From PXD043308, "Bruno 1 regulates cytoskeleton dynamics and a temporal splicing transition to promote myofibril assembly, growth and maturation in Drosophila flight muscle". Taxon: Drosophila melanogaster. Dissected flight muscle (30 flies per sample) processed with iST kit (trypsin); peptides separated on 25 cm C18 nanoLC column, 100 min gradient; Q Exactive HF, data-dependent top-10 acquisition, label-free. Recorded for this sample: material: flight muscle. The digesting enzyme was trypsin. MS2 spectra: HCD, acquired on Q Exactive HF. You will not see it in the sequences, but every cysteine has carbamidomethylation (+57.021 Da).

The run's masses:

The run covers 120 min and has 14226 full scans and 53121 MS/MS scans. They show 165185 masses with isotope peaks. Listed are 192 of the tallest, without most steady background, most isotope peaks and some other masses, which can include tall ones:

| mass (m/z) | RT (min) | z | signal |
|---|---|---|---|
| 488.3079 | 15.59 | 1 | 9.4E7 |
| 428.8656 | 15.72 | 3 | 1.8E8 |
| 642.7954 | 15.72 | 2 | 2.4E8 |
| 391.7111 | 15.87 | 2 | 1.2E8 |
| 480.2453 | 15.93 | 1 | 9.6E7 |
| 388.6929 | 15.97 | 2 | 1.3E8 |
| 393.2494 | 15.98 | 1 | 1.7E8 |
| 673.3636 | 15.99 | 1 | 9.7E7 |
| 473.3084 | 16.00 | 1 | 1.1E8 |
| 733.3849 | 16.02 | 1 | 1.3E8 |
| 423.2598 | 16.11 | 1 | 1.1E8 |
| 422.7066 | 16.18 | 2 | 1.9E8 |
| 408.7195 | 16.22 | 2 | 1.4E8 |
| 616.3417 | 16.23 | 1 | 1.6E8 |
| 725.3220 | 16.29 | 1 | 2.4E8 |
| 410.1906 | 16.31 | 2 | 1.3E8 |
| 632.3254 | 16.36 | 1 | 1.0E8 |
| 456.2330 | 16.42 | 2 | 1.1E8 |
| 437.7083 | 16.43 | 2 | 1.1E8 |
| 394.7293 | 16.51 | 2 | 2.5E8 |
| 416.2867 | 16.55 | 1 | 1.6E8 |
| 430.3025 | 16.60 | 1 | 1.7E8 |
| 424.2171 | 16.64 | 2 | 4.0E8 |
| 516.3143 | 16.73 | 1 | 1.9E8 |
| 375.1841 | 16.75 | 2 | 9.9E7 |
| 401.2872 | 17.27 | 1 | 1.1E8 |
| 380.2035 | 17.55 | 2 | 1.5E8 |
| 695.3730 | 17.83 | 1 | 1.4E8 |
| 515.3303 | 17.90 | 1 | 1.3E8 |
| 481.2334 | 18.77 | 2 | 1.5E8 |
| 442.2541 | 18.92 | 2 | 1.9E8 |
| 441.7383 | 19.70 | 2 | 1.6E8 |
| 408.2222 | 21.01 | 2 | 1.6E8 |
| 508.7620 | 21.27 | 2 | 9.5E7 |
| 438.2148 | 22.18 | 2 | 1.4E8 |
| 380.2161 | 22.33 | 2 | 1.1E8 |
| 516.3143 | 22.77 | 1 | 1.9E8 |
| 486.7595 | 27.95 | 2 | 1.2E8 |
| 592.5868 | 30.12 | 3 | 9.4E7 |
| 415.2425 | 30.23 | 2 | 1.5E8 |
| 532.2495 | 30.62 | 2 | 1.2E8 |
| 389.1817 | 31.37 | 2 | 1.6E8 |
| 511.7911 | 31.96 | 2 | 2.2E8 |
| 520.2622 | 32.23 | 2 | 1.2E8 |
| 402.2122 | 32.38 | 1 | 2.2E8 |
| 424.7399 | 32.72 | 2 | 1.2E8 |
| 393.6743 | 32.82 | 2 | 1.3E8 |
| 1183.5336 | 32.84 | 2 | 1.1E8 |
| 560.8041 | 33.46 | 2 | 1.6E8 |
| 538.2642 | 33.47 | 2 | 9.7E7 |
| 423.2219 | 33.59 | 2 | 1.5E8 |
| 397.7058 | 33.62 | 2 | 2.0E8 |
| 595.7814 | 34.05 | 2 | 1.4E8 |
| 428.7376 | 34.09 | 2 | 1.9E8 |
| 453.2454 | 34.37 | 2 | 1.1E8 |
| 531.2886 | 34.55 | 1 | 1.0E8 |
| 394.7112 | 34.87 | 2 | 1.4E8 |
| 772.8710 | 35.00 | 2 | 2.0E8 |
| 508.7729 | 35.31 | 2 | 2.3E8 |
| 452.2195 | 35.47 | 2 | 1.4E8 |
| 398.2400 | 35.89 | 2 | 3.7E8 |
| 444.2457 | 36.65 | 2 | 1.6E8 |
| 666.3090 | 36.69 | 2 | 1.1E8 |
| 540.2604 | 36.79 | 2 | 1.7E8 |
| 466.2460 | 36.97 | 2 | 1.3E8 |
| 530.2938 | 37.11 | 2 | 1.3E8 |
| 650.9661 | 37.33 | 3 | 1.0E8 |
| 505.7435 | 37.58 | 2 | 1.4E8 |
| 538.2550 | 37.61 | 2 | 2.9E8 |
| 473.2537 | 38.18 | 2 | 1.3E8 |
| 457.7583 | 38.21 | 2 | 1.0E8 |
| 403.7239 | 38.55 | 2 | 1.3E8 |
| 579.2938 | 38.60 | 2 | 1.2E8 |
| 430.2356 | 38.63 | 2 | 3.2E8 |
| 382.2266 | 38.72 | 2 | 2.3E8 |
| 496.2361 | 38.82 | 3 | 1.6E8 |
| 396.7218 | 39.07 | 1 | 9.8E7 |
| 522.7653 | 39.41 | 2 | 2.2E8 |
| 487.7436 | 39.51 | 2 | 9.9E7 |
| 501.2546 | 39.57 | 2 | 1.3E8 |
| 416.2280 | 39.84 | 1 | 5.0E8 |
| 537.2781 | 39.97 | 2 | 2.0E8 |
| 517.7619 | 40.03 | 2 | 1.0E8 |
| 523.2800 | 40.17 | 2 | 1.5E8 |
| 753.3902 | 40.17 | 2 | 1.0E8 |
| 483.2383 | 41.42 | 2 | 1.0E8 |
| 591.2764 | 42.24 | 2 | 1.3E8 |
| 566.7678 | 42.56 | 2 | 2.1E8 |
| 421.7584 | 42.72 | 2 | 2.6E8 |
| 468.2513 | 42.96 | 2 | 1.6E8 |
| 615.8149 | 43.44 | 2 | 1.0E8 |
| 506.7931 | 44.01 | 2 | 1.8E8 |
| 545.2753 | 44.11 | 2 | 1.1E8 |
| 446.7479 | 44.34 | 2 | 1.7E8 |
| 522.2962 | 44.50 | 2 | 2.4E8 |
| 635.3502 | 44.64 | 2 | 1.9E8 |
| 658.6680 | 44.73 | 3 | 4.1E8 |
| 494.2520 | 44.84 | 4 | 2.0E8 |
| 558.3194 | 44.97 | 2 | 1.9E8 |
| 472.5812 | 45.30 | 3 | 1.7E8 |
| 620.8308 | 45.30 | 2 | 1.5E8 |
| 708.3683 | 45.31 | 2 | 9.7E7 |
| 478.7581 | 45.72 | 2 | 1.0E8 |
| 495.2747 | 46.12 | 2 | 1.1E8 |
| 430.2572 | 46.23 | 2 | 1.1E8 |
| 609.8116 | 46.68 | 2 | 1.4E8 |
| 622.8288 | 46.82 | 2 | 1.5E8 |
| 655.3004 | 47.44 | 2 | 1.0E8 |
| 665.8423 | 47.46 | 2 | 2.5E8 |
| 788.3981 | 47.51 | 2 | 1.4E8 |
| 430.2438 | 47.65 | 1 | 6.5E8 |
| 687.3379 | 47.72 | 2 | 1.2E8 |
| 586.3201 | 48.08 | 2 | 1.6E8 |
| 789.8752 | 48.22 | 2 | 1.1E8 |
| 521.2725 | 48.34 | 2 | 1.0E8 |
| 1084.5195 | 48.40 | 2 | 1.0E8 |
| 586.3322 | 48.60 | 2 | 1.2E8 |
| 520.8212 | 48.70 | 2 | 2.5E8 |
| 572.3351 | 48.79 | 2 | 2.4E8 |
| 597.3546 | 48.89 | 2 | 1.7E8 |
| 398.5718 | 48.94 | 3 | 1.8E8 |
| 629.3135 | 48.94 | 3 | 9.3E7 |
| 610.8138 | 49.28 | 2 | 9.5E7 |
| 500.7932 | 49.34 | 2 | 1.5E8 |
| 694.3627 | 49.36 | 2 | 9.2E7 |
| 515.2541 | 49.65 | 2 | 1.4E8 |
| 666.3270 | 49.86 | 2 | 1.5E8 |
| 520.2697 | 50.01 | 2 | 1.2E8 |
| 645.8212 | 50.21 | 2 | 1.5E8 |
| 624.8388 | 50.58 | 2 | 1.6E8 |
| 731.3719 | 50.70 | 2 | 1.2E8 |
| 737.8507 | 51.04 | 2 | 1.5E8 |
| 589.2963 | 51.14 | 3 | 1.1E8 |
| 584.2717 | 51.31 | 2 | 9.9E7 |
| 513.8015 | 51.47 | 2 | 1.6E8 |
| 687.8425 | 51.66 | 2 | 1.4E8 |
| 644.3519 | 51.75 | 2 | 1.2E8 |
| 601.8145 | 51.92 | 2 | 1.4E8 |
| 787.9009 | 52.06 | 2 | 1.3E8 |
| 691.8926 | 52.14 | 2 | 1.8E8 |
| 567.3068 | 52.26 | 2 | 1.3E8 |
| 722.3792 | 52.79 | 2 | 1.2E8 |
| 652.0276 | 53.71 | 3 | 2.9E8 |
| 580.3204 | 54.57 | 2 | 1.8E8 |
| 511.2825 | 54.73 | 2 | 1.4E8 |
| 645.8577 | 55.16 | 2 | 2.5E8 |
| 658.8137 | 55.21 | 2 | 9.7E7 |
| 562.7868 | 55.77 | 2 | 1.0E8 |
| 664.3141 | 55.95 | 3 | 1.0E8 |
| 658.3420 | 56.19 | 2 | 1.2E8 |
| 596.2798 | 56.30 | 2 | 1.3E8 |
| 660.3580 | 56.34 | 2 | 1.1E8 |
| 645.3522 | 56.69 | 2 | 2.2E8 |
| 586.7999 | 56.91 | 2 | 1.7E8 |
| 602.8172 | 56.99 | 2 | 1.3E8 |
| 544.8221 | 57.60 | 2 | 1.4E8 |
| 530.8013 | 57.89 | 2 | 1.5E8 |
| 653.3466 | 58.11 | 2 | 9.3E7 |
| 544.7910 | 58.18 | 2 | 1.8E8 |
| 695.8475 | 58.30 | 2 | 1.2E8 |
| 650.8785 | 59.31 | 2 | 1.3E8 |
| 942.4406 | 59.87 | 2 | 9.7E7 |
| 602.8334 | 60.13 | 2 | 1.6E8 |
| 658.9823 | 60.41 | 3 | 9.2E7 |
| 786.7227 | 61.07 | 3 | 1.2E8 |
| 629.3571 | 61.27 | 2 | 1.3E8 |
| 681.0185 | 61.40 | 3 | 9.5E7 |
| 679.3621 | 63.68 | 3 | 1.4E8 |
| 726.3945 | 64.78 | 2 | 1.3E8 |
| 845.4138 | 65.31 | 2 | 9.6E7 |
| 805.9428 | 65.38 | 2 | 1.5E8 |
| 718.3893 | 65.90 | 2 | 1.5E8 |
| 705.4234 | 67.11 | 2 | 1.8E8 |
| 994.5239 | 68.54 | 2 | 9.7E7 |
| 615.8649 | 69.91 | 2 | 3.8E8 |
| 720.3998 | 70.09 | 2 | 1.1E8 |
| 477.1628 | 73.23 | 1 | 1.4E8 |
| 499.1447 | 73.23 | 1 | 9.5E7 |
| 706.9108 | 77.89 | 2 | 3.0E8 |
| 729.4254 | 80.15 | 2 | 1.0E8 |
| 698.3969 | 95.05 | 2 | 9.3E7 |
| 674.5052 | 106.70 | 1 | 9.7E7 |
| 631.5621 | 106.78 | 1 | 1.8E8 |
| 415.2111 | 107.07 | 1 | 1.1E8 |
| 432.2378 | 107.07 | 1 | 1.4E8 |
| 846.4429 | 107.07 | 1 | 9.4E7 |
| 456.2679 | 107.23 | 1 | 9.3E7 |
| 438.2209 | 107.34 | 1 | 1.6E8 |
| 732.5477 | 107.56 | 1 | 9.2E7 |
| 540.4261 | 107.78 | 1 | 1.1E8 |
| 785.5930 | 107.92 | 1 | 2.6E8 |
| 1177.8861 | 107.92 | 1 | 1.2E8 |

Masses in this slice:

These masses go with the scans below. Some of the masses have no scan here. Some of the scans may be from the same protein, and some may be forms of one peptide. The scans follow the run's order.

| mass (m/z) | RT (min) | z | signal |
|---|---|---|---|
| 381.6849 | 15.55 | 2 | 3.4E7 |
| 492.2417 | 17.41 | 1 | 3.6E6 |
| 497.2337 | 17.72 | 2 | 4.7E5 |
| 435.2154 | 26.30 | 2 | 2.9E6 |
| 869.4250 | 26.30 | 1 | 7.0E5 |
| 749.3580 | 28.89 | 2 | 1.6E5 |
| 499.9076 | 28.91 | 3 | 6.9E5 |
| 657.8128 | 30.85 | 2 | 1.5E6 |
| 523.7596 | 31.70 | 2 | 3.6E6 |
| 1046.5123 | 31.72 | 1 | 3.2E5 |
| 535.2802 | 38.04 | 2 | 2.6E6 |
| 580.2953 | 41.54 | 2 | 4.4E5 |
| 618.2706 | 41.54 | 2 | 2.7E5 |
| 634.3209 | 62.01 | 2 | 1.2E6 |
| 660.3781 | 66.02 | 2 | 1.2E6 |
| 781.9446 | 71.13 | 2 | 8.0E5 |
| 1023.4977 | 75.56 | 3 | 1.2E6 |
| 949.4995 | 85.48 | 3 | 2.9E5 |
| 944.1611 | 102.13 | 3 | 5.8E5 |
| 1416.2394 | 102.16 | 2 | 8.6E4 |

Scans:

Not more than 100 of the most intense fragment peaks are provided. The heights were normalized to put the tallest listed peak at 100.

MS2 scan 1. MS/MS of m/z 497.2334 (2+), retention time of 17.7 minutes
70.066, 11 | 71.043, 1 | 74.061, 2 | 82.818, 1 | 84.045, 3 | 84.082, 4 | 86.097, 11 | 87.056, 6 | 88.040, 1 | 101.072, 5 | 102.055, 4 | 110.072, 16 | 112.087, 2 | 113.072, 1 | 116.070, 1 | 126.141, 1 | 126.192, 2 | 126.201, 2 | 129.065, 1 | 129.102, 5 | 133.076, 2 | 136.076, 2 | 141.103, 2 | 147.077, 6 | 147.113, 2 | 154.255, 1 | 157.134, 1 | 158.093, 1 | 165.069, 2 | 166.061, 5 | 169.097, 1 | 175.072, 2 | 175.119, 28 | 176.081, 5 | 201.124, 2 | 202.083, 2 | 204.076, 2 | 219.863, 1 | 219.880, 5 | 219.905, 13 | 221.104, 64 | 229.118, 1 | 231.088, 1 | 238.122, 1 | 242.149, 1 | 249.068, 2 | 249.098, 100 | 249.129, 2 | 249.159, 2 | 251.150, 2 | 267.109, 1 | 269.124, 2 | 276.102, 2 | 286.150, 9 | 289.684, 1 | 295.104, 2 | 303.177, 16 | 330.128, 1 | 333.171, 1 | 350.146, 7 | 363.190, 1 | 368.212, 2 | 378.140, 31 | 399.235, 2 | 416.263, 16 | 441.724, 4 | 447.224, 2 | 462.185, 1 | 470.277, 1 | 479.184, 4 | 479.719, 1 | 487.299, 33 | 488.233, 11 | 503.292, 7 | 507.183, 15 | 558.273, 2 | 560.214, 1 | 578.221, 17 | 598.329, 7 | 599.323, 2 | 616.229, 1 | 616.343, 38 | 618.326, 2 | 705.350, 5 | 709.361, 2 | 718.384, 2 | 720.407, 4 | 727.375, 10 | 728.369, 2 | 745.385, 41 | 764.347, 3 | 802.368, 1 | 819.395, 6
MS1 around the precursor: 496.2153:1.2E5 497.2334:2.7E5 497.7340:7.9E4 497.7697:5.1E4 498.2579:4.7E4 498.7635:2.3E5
Labelled peaks:
m/z 175.119: y1 +R
m/z 503.292: y4 +TNI
m/z 618.326: y5 +D
m/z 705.350: y6 +S
m/z 819.395: y7 +N
m/z 175.072: b2 +SS
m/z 158.093: y1-NH3
m/z 802.368: y7-NH3
m/z 147.077: a2
m/z 488.233: precursor-H2O(2+)
m/z 74.061: immonium T
m/z 86.097: immonium L/I
m/z 87.056: immonium N
m/z 88.040: immonium D
m/z 112.087: immonium R-NH3
ID: SSNSDTNIR
Match probability: 0.80
From: FXNA-like protease (CG9416-PA, Q8MT48), if the peptide is right

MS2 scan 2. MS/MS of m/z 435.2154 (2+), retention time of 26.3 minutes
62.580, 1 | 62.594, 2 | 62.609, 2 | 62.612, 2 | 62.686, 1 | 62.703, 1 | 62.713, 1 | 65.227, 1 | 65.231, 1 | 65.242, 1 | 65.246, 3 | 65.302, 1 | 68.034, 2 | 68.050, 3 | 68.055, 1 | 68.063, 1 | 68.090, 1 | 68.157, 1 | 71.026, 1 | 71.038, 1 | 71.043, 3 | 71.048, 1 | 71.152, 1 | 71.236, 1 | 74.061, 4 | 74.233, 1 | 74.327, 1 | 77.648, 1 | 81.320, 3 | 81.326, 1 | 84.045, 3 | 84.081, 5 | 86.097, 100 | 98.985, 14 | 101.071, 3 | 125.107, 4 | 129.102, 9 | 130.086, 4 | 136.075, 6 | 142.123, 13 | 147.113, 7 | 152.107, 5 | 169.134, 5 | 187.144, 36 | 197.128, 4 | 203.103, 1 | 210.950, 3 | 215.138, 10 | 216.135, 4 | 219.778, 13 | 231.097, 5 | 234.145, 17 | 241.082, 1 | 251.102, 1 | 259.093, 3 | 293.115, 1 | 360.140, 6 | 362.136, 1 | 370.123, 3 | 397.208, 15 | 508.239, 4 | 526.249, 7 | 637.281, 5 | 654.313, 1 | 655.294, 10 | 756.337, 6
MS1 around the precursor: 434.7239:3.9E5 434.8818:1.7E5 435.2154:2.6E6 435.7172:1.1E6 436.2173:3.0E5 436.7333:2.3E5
Labelled peaks:
m/z 147.113: y1 +K
m/z 234.145: y2 +S
m/z 397.208: y3 +Y
m/z 526.249: y4 +E
m/z 655.294: y5 +E
m/z 756.337: y6 +T
m/z 215.138: b2 +LT
m/z 129.102: y1-H2O
m/z 130.086: y1-NH3
m/z 216.135: y2-H2O
m/z 508.239: y4-H2O
m/z 637.281: y5-H2O
m/z 197.128: b2-H2O
m/z 187.144: a2
m/z 203.103: int(TE-CO)
m/z 231.097: int(TE)
m/z 241.082: int(EE-H2O)
m/z 251.102: int(YS)
m/z 259.093: int(EE)
m/z 293.115: int(EY)
m/z 360.140: int(TEE)
m/z 74.061: immonium T
m/z 84.045: immonium E-H2O
m/z 84.081: immonium K-NH3
m/z 86.097: immonium L/I
m/z 136.075: immonium Y
ID: LTEEYSK
Match probability: 0.99
From: Endoplasmic reticulum transmembrane protein (Dmel\CG13887, Q9W0M4)

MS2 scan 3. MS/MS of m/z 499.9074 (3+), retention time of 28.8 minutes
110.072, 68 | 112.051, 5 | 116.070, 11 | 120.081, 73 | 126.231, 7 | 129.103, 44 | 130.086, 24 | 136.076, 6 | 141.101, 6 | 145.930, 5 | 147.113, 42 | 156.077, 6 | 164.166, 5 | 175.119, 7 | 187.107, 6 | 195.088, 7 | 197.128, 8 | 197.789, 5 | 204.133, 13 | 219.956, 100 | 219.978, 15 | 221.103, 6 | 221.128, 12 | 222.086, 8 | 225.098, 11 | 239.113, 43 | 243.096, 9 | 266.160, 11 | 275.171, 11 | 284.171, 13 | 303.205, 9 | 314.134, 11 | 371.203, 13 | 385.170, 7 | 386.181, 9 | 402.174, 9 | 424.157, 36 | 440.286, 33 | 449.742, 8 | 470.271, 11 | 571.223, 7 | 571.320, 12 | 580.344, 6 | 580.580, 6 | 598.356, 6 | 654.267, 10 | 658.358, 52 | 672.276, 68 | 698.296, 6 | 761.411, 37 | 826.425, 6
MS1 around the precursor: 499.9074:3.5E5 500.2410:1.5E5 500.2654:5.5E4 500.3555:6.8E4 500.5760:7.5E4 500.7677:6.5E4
Labelled peaks:
m/z 147.113: y1 +K
m/z 284.171: y2 +H
m/z 371.203: y3 +S
m/z 470.271: y4 +V
m/z 571.320: y5 +T
m/z 658.358: y6 +S
m/z 386.181: b3 +TFH
m/z 672.276: b6 +NGD
m/z 385.170: b7(2+) +P
m/z 129.103: y1-H2O
m/z 130.086: y1-NH3
m/z 266.160: y2-H2O
m/z 654.267: b6-H2O
m/z 221.128: a2
m/z 187.107: int(VS)
m/z 225.098: int(SH)
m/z 424.157: int(HNGD)
m/z 110.072: immonium H
m/z 120.081: immonium F
ID: TFHNGDPASTVSHK
Match probability: 0.98
From: FXNA-like protease (CG9416-PA, Q8MT48)

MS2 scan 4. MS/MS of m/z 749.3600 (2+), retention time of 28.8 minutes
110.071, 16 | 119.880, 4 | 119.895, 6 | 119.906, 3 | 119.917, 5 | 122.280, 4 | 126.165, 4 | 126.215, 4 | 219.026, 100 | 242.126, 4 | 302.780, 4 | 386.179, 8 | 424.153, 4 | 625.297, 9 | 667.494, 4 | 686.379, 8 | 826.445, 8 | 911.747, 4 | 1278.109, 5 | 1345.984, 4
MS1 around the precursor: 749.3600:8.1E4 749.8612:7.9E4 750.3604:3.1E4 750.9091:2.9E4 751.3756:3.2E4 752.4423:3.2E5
Labelled peaks:
m/z 826.445: y8
m/z 625.297: y12(2+)
m/z 386.179: b3 +TFH
m/z 110.071: immonium H
ID: TFHNGDPASTVSHK
Match probability: 0.60
From: FXNA-like protease (CG9416-PA, Q8MT48), if the peptide is right

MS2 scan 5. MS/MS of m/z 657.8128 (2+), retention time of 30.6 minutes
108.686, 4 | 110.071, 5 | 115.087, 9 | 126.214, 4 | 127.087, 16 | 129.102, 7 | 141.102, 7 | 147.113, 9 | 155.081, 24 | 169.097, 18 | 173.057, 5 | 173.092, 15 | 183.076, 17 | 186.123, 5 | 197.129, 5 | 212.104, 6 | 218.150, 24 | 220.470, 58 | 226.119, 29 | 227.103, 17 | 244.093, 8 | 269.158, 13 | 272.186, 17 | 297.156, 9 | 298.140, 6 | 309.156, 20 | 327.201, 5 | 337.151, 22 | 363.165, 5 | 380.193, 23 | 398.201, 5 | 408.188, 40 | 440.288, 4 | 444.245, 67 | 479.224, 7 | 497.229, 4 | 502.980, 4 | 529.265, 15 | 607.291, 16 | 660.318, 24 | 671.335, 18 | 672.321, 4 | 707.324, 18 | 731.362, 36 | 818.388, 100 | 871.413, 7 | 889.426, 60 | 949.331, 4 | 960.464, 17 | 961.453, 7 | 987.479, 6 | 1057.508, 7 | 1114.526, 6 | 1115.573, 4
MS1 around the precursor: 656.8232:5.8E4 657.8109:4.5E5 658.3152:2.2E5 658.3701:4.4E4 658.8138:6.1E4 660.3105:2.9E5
Labelled peaks:
m/z 147.113: y1 +K
m/z 218.150: y2 +A
m/z 444.245: y4 +PE
m/z 660.318: y6 +SE
m/z 731.362: y7 +A
m/z 818.388: y8 +S
m/z 889.426: y9 +A
m/z 960.464: y10 +A
m/z 1057.508: y11 +P
m/z 529.265: y11(2+)
m/z 1114.526: y12 +G
m/z 497.229: b6
m/z 129.102: y1-H2O
m/z 871.413: y9-H2O
m/z 183.076: b2-H2O
m/z 337.151: b4-H2O
m/z 408.188: b5-H2O
m/z 479.224: b6-H2O
m/z 173.092: a2
m/z 127.087: int(GP-CO)
m/z 141.102: int(PA-CO)
m/z 155.081: int(GP)
m/z 169.097: int(PA)
m/z 226.119: int(AGP)
m/z 227.103: int(EP)
m/z 297.156: int(AGPA)
m/z 298.140: int(PEA)
m/z 398.201: int(PAASA)
ID: EAGPAASASEPEAK
Match probability: 0.99
From: Heat shock protein 67B3 (Hsp67Bc, P22979)

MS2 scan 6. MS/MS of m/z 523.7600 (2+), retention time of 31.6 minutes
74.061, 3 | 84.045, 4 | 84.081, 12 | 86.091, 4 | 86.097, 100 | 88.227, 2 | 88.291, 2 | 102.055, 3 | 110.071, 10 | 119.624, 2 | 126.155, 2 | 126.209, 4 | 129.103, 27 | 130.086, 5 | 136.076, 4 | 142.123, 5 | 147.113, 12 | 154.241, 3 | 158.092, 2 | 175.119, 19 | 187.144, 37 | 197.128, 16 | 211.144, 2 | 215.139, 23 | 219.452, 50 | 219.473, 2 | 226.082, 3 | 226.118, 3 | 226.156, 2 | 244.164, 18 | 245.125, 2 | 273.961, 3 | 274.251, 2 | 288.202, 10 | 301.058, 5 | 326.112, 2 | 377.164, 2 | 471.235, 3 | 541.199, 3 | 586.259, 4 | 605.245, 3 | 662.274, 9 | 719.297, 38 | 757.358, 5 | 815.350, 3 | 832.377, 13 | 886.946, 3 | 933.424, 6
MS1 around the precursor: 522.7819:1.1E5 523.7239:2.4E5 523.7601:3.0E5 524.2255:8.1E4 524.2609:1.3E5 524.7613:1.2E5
Labelled peaks:
m/z 377.164: y3 +KDD
m/z 605.245: y6 +GGN
m/z 662.274: y7 +G
m/z 719.297: y8 +G
m/z 832.377: y9 +I
m/z 933.424: y10 +T
m/z 215.139: b2 +IT
m/z 815.350: y9-NH3
m/z 197.128: b2-H2O
m/z 187.144: a2
m/z 74.061: immonium T
m/z 84.081: immonium K-NH3
m/z 86.097: immonium L/I
ID: ITIGGGGNKDD
Match probability: 0.99
From: Endoplasmic reticulum transmembrane protein (Dmel\CG13887, Q9W0M4)

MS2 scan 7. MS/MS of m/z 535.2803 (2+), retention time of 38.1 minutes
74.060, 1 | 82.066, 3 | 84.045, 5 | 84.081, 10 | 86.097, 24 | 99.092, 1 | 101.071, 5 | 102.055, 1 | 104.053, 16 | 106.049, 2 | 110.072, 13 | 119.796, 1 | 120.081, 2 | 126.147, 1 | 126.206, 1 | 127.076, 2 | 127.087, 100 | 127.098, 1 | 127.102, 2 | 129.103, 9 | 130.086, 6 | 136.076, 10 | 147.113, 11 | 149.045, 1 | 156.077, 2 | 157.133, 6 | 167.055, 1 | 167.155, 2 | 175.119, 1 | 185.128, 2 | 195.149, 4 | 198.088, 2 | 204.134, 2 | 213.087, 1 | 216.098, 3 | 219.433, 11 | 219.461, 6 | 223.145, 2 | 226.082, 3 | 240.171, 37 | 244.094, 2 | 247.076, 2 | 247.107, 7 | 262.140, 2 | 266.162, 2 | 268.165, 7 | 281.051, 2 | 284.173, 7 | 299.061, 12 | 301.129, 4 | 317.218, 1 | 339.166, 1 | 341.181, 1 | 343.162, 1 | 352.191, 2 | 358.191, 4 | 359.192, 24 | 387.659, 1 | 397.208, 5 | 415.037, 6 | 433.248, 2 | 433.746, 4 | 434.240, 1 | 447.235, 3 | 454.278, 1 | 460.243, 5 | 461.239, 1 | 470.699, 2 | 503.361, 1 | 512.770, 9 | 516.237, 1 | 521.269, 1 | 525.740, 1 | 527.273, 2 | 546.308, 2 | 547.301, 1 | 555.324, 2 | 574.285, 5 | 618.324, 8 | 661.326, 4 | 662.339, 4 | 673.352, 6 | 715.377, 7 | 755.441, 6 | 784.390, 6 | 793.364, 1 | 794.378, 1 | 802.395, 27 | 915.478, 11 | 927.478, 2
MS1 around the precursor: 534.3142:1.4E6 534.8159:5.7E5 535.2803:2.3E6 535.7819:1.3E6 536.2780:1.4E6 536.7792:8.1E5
Labelled peaks: none
ID: unassigned

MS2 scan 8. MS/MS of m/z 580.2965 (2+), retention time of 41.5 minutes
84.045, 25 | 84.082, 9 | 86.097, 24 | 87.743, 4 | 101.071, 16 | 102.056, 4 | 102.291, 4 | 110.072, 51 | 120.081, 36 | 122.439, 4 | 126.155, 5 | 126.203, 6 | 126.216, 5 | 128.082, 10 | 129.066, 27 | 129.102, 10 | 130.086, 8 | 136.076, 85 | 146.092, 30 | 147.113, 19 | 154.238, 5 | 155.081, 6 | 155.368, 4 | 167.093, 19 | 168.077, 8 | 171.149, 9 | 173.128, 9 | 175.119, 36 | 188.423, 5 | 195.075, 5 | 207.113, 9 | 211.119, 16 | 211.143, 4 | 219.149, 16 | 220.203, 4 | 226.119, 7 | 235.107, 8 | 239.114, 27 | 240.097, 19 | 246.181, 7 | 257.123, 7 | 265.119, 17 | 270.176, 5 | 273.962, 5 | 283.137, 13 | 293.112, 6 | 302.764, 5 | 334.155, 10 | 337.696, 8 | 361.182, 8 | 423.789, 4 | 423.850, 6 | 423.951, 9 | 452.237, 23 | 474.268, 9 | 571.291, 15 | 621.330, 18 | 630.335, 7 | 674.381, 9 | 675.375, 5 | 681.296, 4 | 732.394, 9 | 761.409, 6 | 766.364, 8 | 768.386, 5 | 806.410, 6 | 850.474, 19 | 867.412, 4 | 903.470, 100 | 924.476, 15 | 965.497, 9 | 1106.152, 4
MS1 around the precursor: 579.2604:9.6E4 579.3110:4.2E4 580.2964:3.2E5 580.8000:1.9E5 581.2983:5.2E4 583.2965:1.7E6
Labelled peaks:
m/z 175.119: y1 +R
m/z 361.182: y3 +GE
m/z 474.268: y4 +I
m/z 621.330: y5 +F
m/z 806.410: y7 +GQ
m/z 903.470: y8 +P
m/z 452.237: y8(2+)
m/z 257.123: b2 +QQ
m/z 239.114: b2-H2O
m/z 240.097: b2-NH3
m/z 101.071: a1
m/z 571.291: precursor-H2O(2+)
m/z 283.137: int(QPG)
m/z 84.045: immonium E-H2O
m/z 86.097: immonium L/I
m/z 102.056: immonium E
m/z 120.081: immonium F
ID: QQPGQFIGER
Match probability: 0.99
From: FXNA-like protease (CG9416-PA, Q8MT48)

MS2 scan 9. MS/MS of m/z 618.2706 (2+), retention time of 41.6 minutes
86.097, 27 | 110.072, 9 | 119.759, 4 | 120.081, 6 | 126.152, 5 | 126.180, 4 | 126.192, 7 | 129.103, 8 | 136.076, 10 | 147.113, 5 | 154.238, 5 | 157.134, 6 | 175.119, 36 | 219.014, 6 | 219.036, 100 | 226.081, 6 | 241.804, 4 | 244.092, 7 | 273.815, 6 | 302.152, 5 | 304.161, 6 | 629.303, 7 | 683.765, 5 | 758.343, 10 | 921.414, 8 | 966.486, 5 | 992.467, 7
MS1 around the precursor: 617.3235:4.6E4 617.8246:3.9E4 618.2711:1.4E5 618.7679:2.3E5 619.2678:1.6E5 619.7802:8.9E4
Labelled peaks:
m/z 175.119: y1 +R
m/z 629.303: y4 +YYQ
m/z 758.343: y5 +E
m/z 921.414: y6 +Y
m/z 244.092: b2 +EN
m/z 226.081: b2-H2O
m/z 136.076: immonium Y
ID: ENAYEYYQR
Match probability: 0.99
From: Mechanosensitive cation channel Tmem63 (Tmem63, Q6NP91)

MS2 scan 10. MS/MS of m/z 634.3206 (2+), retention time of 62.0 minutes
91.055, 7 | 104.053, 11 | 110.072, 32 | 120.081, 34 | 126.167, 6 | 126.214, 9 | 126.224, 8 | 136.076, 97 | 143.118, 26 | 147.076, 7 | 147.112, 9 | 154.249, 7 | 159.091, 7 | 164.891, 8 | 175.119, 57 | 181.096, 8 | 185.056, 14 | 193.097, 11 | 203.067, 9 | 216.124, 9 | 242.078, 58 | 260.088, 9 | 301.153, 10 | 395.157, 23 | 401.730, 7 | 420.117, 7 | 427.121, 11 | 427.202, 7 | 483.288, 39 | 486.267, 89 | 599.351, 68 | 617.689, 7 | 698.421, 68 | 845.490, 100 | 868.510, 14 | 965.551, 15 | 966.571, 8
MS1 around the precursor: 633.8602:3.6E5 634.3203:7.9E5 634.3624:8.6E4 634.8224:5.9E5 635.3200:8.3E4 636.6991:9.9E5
Labelled peaks:
m/z 175.119: y1 +R
m/z 486.267: y4 +PVD
m/z 599.351: y5 +L
m/z 698.421: y6 +V
m/z 845.490: y7 +F
m/z 203.067: b2 +DS
m/z 260.088: b3 +G
m/z 185.056: b2-H2O
m/z 242.078: b3-H2O
m/z 120.081: immonium F
m/z 136.076: immonium Y
ID: DSGYFVLPVDR
Match probability: 0.99
From: FXNA-like protease (CG9416-PA, Q8MT48)

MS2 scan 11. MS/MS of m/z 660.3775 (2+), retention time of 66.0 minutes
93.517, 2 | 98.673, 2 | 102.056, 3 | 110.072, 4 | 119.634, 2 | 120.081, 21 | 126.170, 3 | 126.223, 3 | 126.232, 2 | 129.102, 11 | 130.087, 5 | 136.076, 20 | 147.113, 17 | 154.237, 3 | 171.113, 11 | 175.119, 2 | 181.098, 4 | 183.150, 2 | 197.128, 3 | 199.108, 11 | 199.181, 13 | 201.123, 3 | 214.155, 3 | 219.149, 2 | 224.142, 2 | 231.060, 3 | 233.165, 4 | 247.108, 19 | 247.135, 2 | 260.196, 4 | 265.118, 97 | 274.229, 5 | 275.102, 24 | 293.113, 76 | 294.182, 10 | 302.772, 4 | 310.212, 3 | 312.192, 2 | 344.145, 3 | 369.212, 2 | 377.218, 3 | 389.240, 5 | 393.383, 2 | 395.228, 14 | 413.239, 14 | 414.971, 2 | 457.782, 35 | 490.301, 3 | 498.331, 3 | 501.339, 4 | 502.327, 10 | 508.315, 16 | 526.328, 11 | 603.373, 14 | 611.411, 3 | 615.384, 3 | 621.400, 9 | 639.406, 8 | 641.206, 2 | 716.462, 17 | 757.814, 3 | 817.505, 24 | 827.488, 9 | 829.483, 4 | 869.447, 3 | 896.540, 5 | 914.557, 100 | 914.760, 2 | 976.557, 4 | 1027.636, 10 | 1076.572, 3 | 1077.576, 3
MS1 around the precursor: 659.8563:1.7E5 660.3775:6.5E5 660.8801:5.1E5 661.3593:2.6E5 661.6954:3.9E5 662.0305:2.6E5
Labelled peaks:
m/z 147.113: y1 +K
m/z 389.240: y3 +LE
m/z 502.327: y4 +I
m/z 603.373: y5 +T
m/z 716.462: y6 +L
m/z 817.505: y7 +T
m/z 914.557: y8 +P
m/z 457.782: y8(2+)
m/z 1027.636: y9 +I
m/z 293.113: b2 +EY
m/z 129.102: y1-H2O
m/z 130.087: y1-NH3
m/z 896.540: y8-H2O
m/z 275.102: b2-H2O
m/z 102.056: a1
m/z 265.118: a2
m/z 171.113: int(PT-CO)
m/z 181.098: int(PT-H2O)
m/z 199.108: int(PT)
m/z 294.182: int(IPT-H2O)
m/z 312.192: int(IPT)
m/z 413.239: int(PTLT)
m/z 526.328: int(PTLTI)
m/z 639.406: int(PTLTIL)
m/z 136.076: immonium Y
ID: EYIPTLTILEK
Match probability: 0.99
From: FXNA-like protease (CG9416-PA, Q8MT48)

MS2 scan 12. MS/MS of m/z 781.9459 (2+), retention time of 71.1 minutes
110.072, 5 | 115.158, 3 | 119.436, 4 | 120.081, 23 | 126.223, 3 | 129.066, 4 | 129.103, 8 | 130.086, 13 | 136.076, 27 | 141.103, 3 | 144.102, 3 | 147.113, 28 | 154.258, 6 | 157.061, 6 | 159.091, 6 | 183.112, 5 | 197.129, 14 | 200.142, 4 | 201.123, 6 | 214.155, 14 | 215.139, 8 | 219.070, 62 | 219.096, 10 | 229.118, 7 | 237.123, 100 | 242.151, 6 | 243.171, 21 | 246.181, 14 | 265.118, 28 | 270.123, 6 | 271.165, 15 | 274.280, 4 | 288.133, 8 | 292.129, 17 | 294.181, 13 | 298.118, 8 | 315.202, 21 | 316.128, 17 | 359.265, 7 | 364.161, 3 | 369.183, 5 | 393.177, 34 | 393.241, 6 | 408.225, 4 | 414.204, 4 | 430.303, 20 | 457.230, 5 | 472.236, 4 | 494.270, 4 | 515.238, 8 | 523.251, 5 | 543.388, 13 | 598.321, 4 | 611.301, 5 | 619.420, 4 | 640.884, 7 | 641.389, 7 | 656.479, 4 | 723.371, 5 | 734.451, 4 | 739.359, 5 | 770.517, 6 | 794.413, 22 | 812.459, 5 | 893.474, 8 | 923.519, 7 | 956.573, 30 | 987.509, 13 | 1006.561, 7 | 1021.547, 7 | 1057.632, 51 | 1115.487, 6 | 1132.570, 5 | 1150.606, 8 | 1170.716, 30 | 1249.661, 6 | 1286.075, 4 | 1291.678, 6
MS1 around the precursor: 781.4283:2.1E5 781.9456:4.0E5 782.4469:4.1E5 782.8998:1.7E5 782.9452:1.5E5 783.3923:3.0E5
Labelled peaks:
m/z 147.113: y1 +K
m/z 246.181: y2 +V
m/z 359.265: y3 +L
m/z 430.303: y4 +A
m/z 543.388: y5 +L
m/z 656.479: y6 +I
m/z 770.517: y7 +N
m/z 956.573: y9 +GE
m/z 1057.632: y10 +T
m/z 1170.716: y11 +L
m/z 265.118: b2 +TY
m/z 393.177: b3 +Q
m/z 129.103: y1-H2O
m/z 130.086: y1-NH3
m/z 640.884: y12-H2O(2+)
m/z 237.123: a2
m/z 197.129: int(LT-H2O)
m/z 214.155: int(QL-CO)
m/z 215.139: int(LT)
m/z 242.151: int(QL)
m/z 292.129: int(YQ)
m/z 136.076: immonium Y
m/z 641.389: y12-H2O(2+) isotope
ID: TYQLTGENILALVK
Match probability: 0.99
From: FXNA-like protease (CG9416-PA, Q8MT48)

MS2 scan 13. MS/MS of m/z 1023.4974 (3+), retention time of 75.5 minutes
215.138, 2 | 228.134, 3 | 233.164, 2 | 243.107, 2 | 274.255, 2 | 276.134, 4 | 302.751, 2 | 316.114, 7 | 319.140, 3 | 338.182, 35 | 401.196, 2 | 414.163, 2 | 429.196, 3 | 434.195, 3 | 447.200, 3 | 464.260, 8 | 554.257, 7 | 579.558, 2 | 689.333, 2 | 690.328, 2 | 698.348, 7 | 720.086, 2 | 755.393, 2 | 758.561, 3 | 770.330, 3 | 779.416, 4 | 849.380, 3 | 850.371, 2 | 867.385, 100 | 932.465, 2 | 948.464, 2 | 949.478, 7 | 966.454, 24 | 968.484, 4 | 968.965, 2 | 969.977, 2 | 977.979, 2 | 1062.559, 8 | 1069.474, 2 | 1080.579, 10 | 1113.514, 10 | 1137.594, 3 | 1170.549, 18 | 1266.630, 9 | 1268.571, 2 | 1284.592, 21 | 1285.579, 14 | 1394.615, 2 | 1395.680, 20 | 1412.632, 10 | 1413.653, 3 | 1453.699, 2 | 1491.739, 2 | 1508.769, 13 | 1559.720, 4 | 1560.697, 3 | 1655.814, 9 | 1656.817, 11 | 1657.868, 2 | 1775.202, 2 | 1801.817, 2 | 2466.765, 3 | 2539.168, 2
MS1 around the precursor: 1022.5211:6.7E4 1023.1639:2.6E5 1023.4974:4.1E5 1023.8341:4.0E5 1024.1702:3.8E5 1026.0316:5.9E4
Labelled peaks:
m/z 338.182: y2 +YR
m/z 554.257: y4 +TD
m/z 770.330: y6 +SE
m/z 867.385: y7 +P
m/z 434.195: y7(2+)
m/z 966.454: y8 +V
m/z 1113.514: y9 +F
m/z 1170.549: y10 +G
m/z 1284.592: y11 +N
m/z 1412.632: y12 +Q
m/z 1559.720: y13 +F
m/z 1801.817: y15 +EL
m/z 228.134: b2 +NI
m/z 464.260: b4 +VH
m/z 779.416: b7 +PFA
m/z 1080.579: b10 +STI
m/z 1137.594: b11 +G
m/z 1266.630: b12 +E
m/z 1395.680: b13 +E
m/z 698.348: b13(2+)
m/z 1508.769: b14 +L
m/z 1655.814: b15 +F
m/z 949.478: b17(2+) +QN
m/z 977.979: b18(2+) +G
m/z 849.380: y7-H2O
m/z 850.371: y7-NH3
m/z 1394.615: y12-H2O
m/z 1062.559: b10-H2O
m/z 689.333: b13-H2O(2+)
m/z 1491.739: b14-NH3
m/z 968.965: b18-H2O(2+)
m/z 215.138: int(TI)
m/z 243.107: int(QN)
m/z 276.134: int(FQ)
m/z 316.114: int(GEE)
m/z 319.140: int(NGF)
m/z 429.196: int(IGEE)
m/z 447.200: int(FQNG)
m/z 1656.817: b15 isotope
ID: NIVHPFASTIGEELFQNGFVPSETDYR via the M+1 peak
Match probability: 0.98
From: FXNA-like protease (CG9416-PA, Q8MT48)

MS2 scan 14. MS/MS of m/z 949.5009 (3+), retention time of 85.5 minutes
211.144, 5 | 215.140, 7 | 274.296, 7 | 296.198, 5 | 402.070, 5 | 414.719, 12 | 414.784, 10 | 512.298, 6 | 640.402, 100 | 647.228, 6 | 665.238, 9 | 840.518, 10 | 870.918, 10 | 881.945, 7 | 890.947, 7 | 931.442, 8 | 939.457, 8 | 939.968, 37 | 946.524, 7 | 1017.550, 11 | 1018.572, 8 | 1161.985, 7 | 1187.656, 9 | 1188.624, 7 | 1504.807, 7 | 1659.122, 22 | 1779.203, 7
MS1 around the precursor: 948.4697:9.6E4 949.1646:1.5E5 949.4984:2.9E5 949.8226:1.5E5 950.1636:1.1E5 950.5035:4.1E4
Labelled peaks:
m/z 640.402: y6
m/z 840.518: y8 +TV
m/z 665.238: b6
m/z 215.140: y4-NH3(2+)
m/z 647.228: b6-H2O
ID: EFDSDAIVSTLSEDGVLNITVPPLVSK via the M+1 peak
Match probability: 0.60
From: Heat shock protein 67B3 (Hsp67Bc, P22979), if the peptide is right

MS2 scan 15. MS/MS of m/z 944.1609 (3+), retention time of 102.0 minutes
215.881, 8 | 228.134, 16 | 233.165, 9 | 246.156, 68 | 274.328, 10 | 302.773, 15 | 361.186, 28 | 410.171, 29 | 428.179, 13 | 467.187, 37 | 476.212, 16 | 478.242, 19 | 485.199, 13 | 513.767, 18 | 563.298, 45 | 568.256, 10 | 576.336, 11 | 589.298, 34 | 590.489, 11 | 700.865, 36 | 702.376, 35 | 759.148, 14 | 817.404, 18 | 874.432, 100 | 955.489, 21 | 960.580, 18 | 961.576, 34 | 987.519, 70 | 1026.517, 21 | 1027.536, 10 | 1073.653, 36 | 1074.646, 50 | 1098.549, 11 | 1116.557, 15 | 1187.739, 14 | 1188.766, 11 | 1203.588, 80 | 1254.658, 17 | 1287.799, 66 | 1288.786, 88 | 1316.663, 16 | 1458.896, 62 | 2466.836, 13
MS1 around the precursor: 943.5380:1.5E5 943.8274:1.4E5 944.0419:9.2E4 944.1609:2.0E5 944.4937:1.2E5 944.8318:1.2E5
Labelled peaks:
m/z 246.156: y2 +AR
m/z 361.186: y3 +D
m/z 476.212: y4 +D
m/z 589.298: y5 +I
m/z 702.376: y6 +I
m/z 817.404: y7 +D
m/z 874.432: y8 +G
m/z 987.519: y9 +I
m/z 1116.557: y10 +E
m/z 1203.588: y11 +S
m/z 1316.663: y12 +L
m/z 955.489: b10
m/z 1026.517: b11 +A
m/z 1098.549: y10-H2O
m/z 228.134: int(QV)
ID: VVGSAANEQVAVQFLLSEIGDIIDDAR via the M+1 peak
Match probability: 0.99
From: FXNA-like protease (CG9416-PA, Q8MT48)

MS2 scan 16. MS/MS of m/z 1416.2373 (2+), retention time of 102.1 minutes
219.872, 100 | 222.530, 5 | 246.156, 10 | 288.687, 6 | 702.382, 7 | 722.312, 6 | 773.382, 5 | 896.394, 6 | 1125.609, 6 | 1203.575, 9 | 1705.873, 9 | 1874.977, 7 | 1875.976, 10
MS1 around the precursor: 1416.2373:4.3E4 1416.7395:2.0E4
Labelled peaks:
m/z 246.156: y2 +AR
m/z 702.382: y6
m/z 1203.575: y11
m/z 1874.977: y17
m/z 1125.609: b12
m/z 1875.976: y17 isotope
ID: VVGSAANEQVAVQFLLSEIGDIIDDAR via the M+2 peak
Match probability: 0.50
From: FXNA-like protease (CG9416-PA, Q8MT48), if the peptide is right

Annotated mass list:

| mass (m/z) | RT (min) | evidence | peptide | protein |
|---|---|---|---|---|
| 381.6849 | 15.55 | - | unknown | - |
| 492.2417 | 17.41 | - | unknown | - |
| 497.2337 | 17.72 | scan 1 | SSNSDTNIR (uncertain) | FXNA-like protease (Q8MT48), if the peptide is right |
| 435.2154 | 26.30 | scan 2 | LTEEYSK | Endoplasmic reticulum transmembrane protein (Q9W0M4) |
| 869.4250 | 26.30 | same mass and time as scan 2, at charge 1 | LTEEYSK | Endoplasmic reticulum transmembrane protein (Q9W0M4) |
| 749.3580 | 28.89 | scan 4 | TFHNGDPASTVSHK (uncertain) | FXNA-like protease (Q8MT48), if the peptide is right |
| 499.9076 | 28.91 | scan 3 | TFHNGDPASTVSHK | FXNA-like protease (Q8MT48) |
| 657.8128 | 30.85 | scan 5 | EAGPAASASEPEAK | Hsp67Bc |
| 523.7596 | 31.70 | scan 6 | ITIGGGGNKDD | Endoplasmic reticulum transmembrane protein (Q9W0M4) |
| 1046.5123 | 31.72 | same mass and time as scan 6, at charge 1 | ITIGGGGNKDD | Endoplasmic reticulum transmembrane protein (Q9W0M4) |
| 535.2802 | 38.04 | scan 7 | unknown | - |
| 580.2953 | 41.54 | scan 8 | QQPGQFIGER | FXNA-like protease (Q8MT48) |
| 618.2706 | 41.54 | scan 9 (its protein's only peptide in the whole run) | ENAYEYYQR | Tmem63 (rests on one peptide) |
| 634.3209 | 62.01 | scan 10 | DSGYFVLPVDR | FXNA-like protease (Q8MT48) |
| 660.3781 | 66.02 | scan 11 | EYIPTLTILEK | FXNA-like protease (Q8MT48) |
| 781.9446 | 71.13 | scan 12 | TYQLTGENILALVK | FXNA-like protease (Q8MT48) |
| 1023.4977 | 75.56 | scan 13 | NIVHPFASTIGEELFQNGFVPSETDYR via the M+1 peak | FXNA-like protease (Q8MT48) |
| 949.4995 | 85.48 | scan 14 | EFDSDAIVSTLSEDGVLNITVPPLVSK via the M+1 peak (uncertain) | Hsp67Bc, if the peptide is right |
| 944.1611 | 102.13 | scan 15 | VVGSAANEQVAVQFLLSEIGDIIDDAR via the M+1 peak | FXNA-like protease (Q8MT48) |
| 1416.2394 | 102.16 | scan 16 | VVGSAANEQVAVQFLLSEIGDIIDDAR via the M+2 peak (uncertain) | FXNA-like protease (Q8MT48), if the peptide is right |

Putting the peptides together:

- Scans 2 and 6: 2 peptides of Endoplasmic reticulum transmembrane protein (Dmel\CG13887, Q9W0M4). These scans cover residues 207-213 and 218-228 of its 228 residues.
- Scans 3, 8, 10, 11, 12, 13 and 15: 7 peptides of FXNA-like protease (CG9416-PA, Q8MT48). These scans cover residues 55-64, 79-105, 257-283, 319-332, 646-670 and 726-736 of its 861 residues. Scans 1, 4 and 16 may belong here too.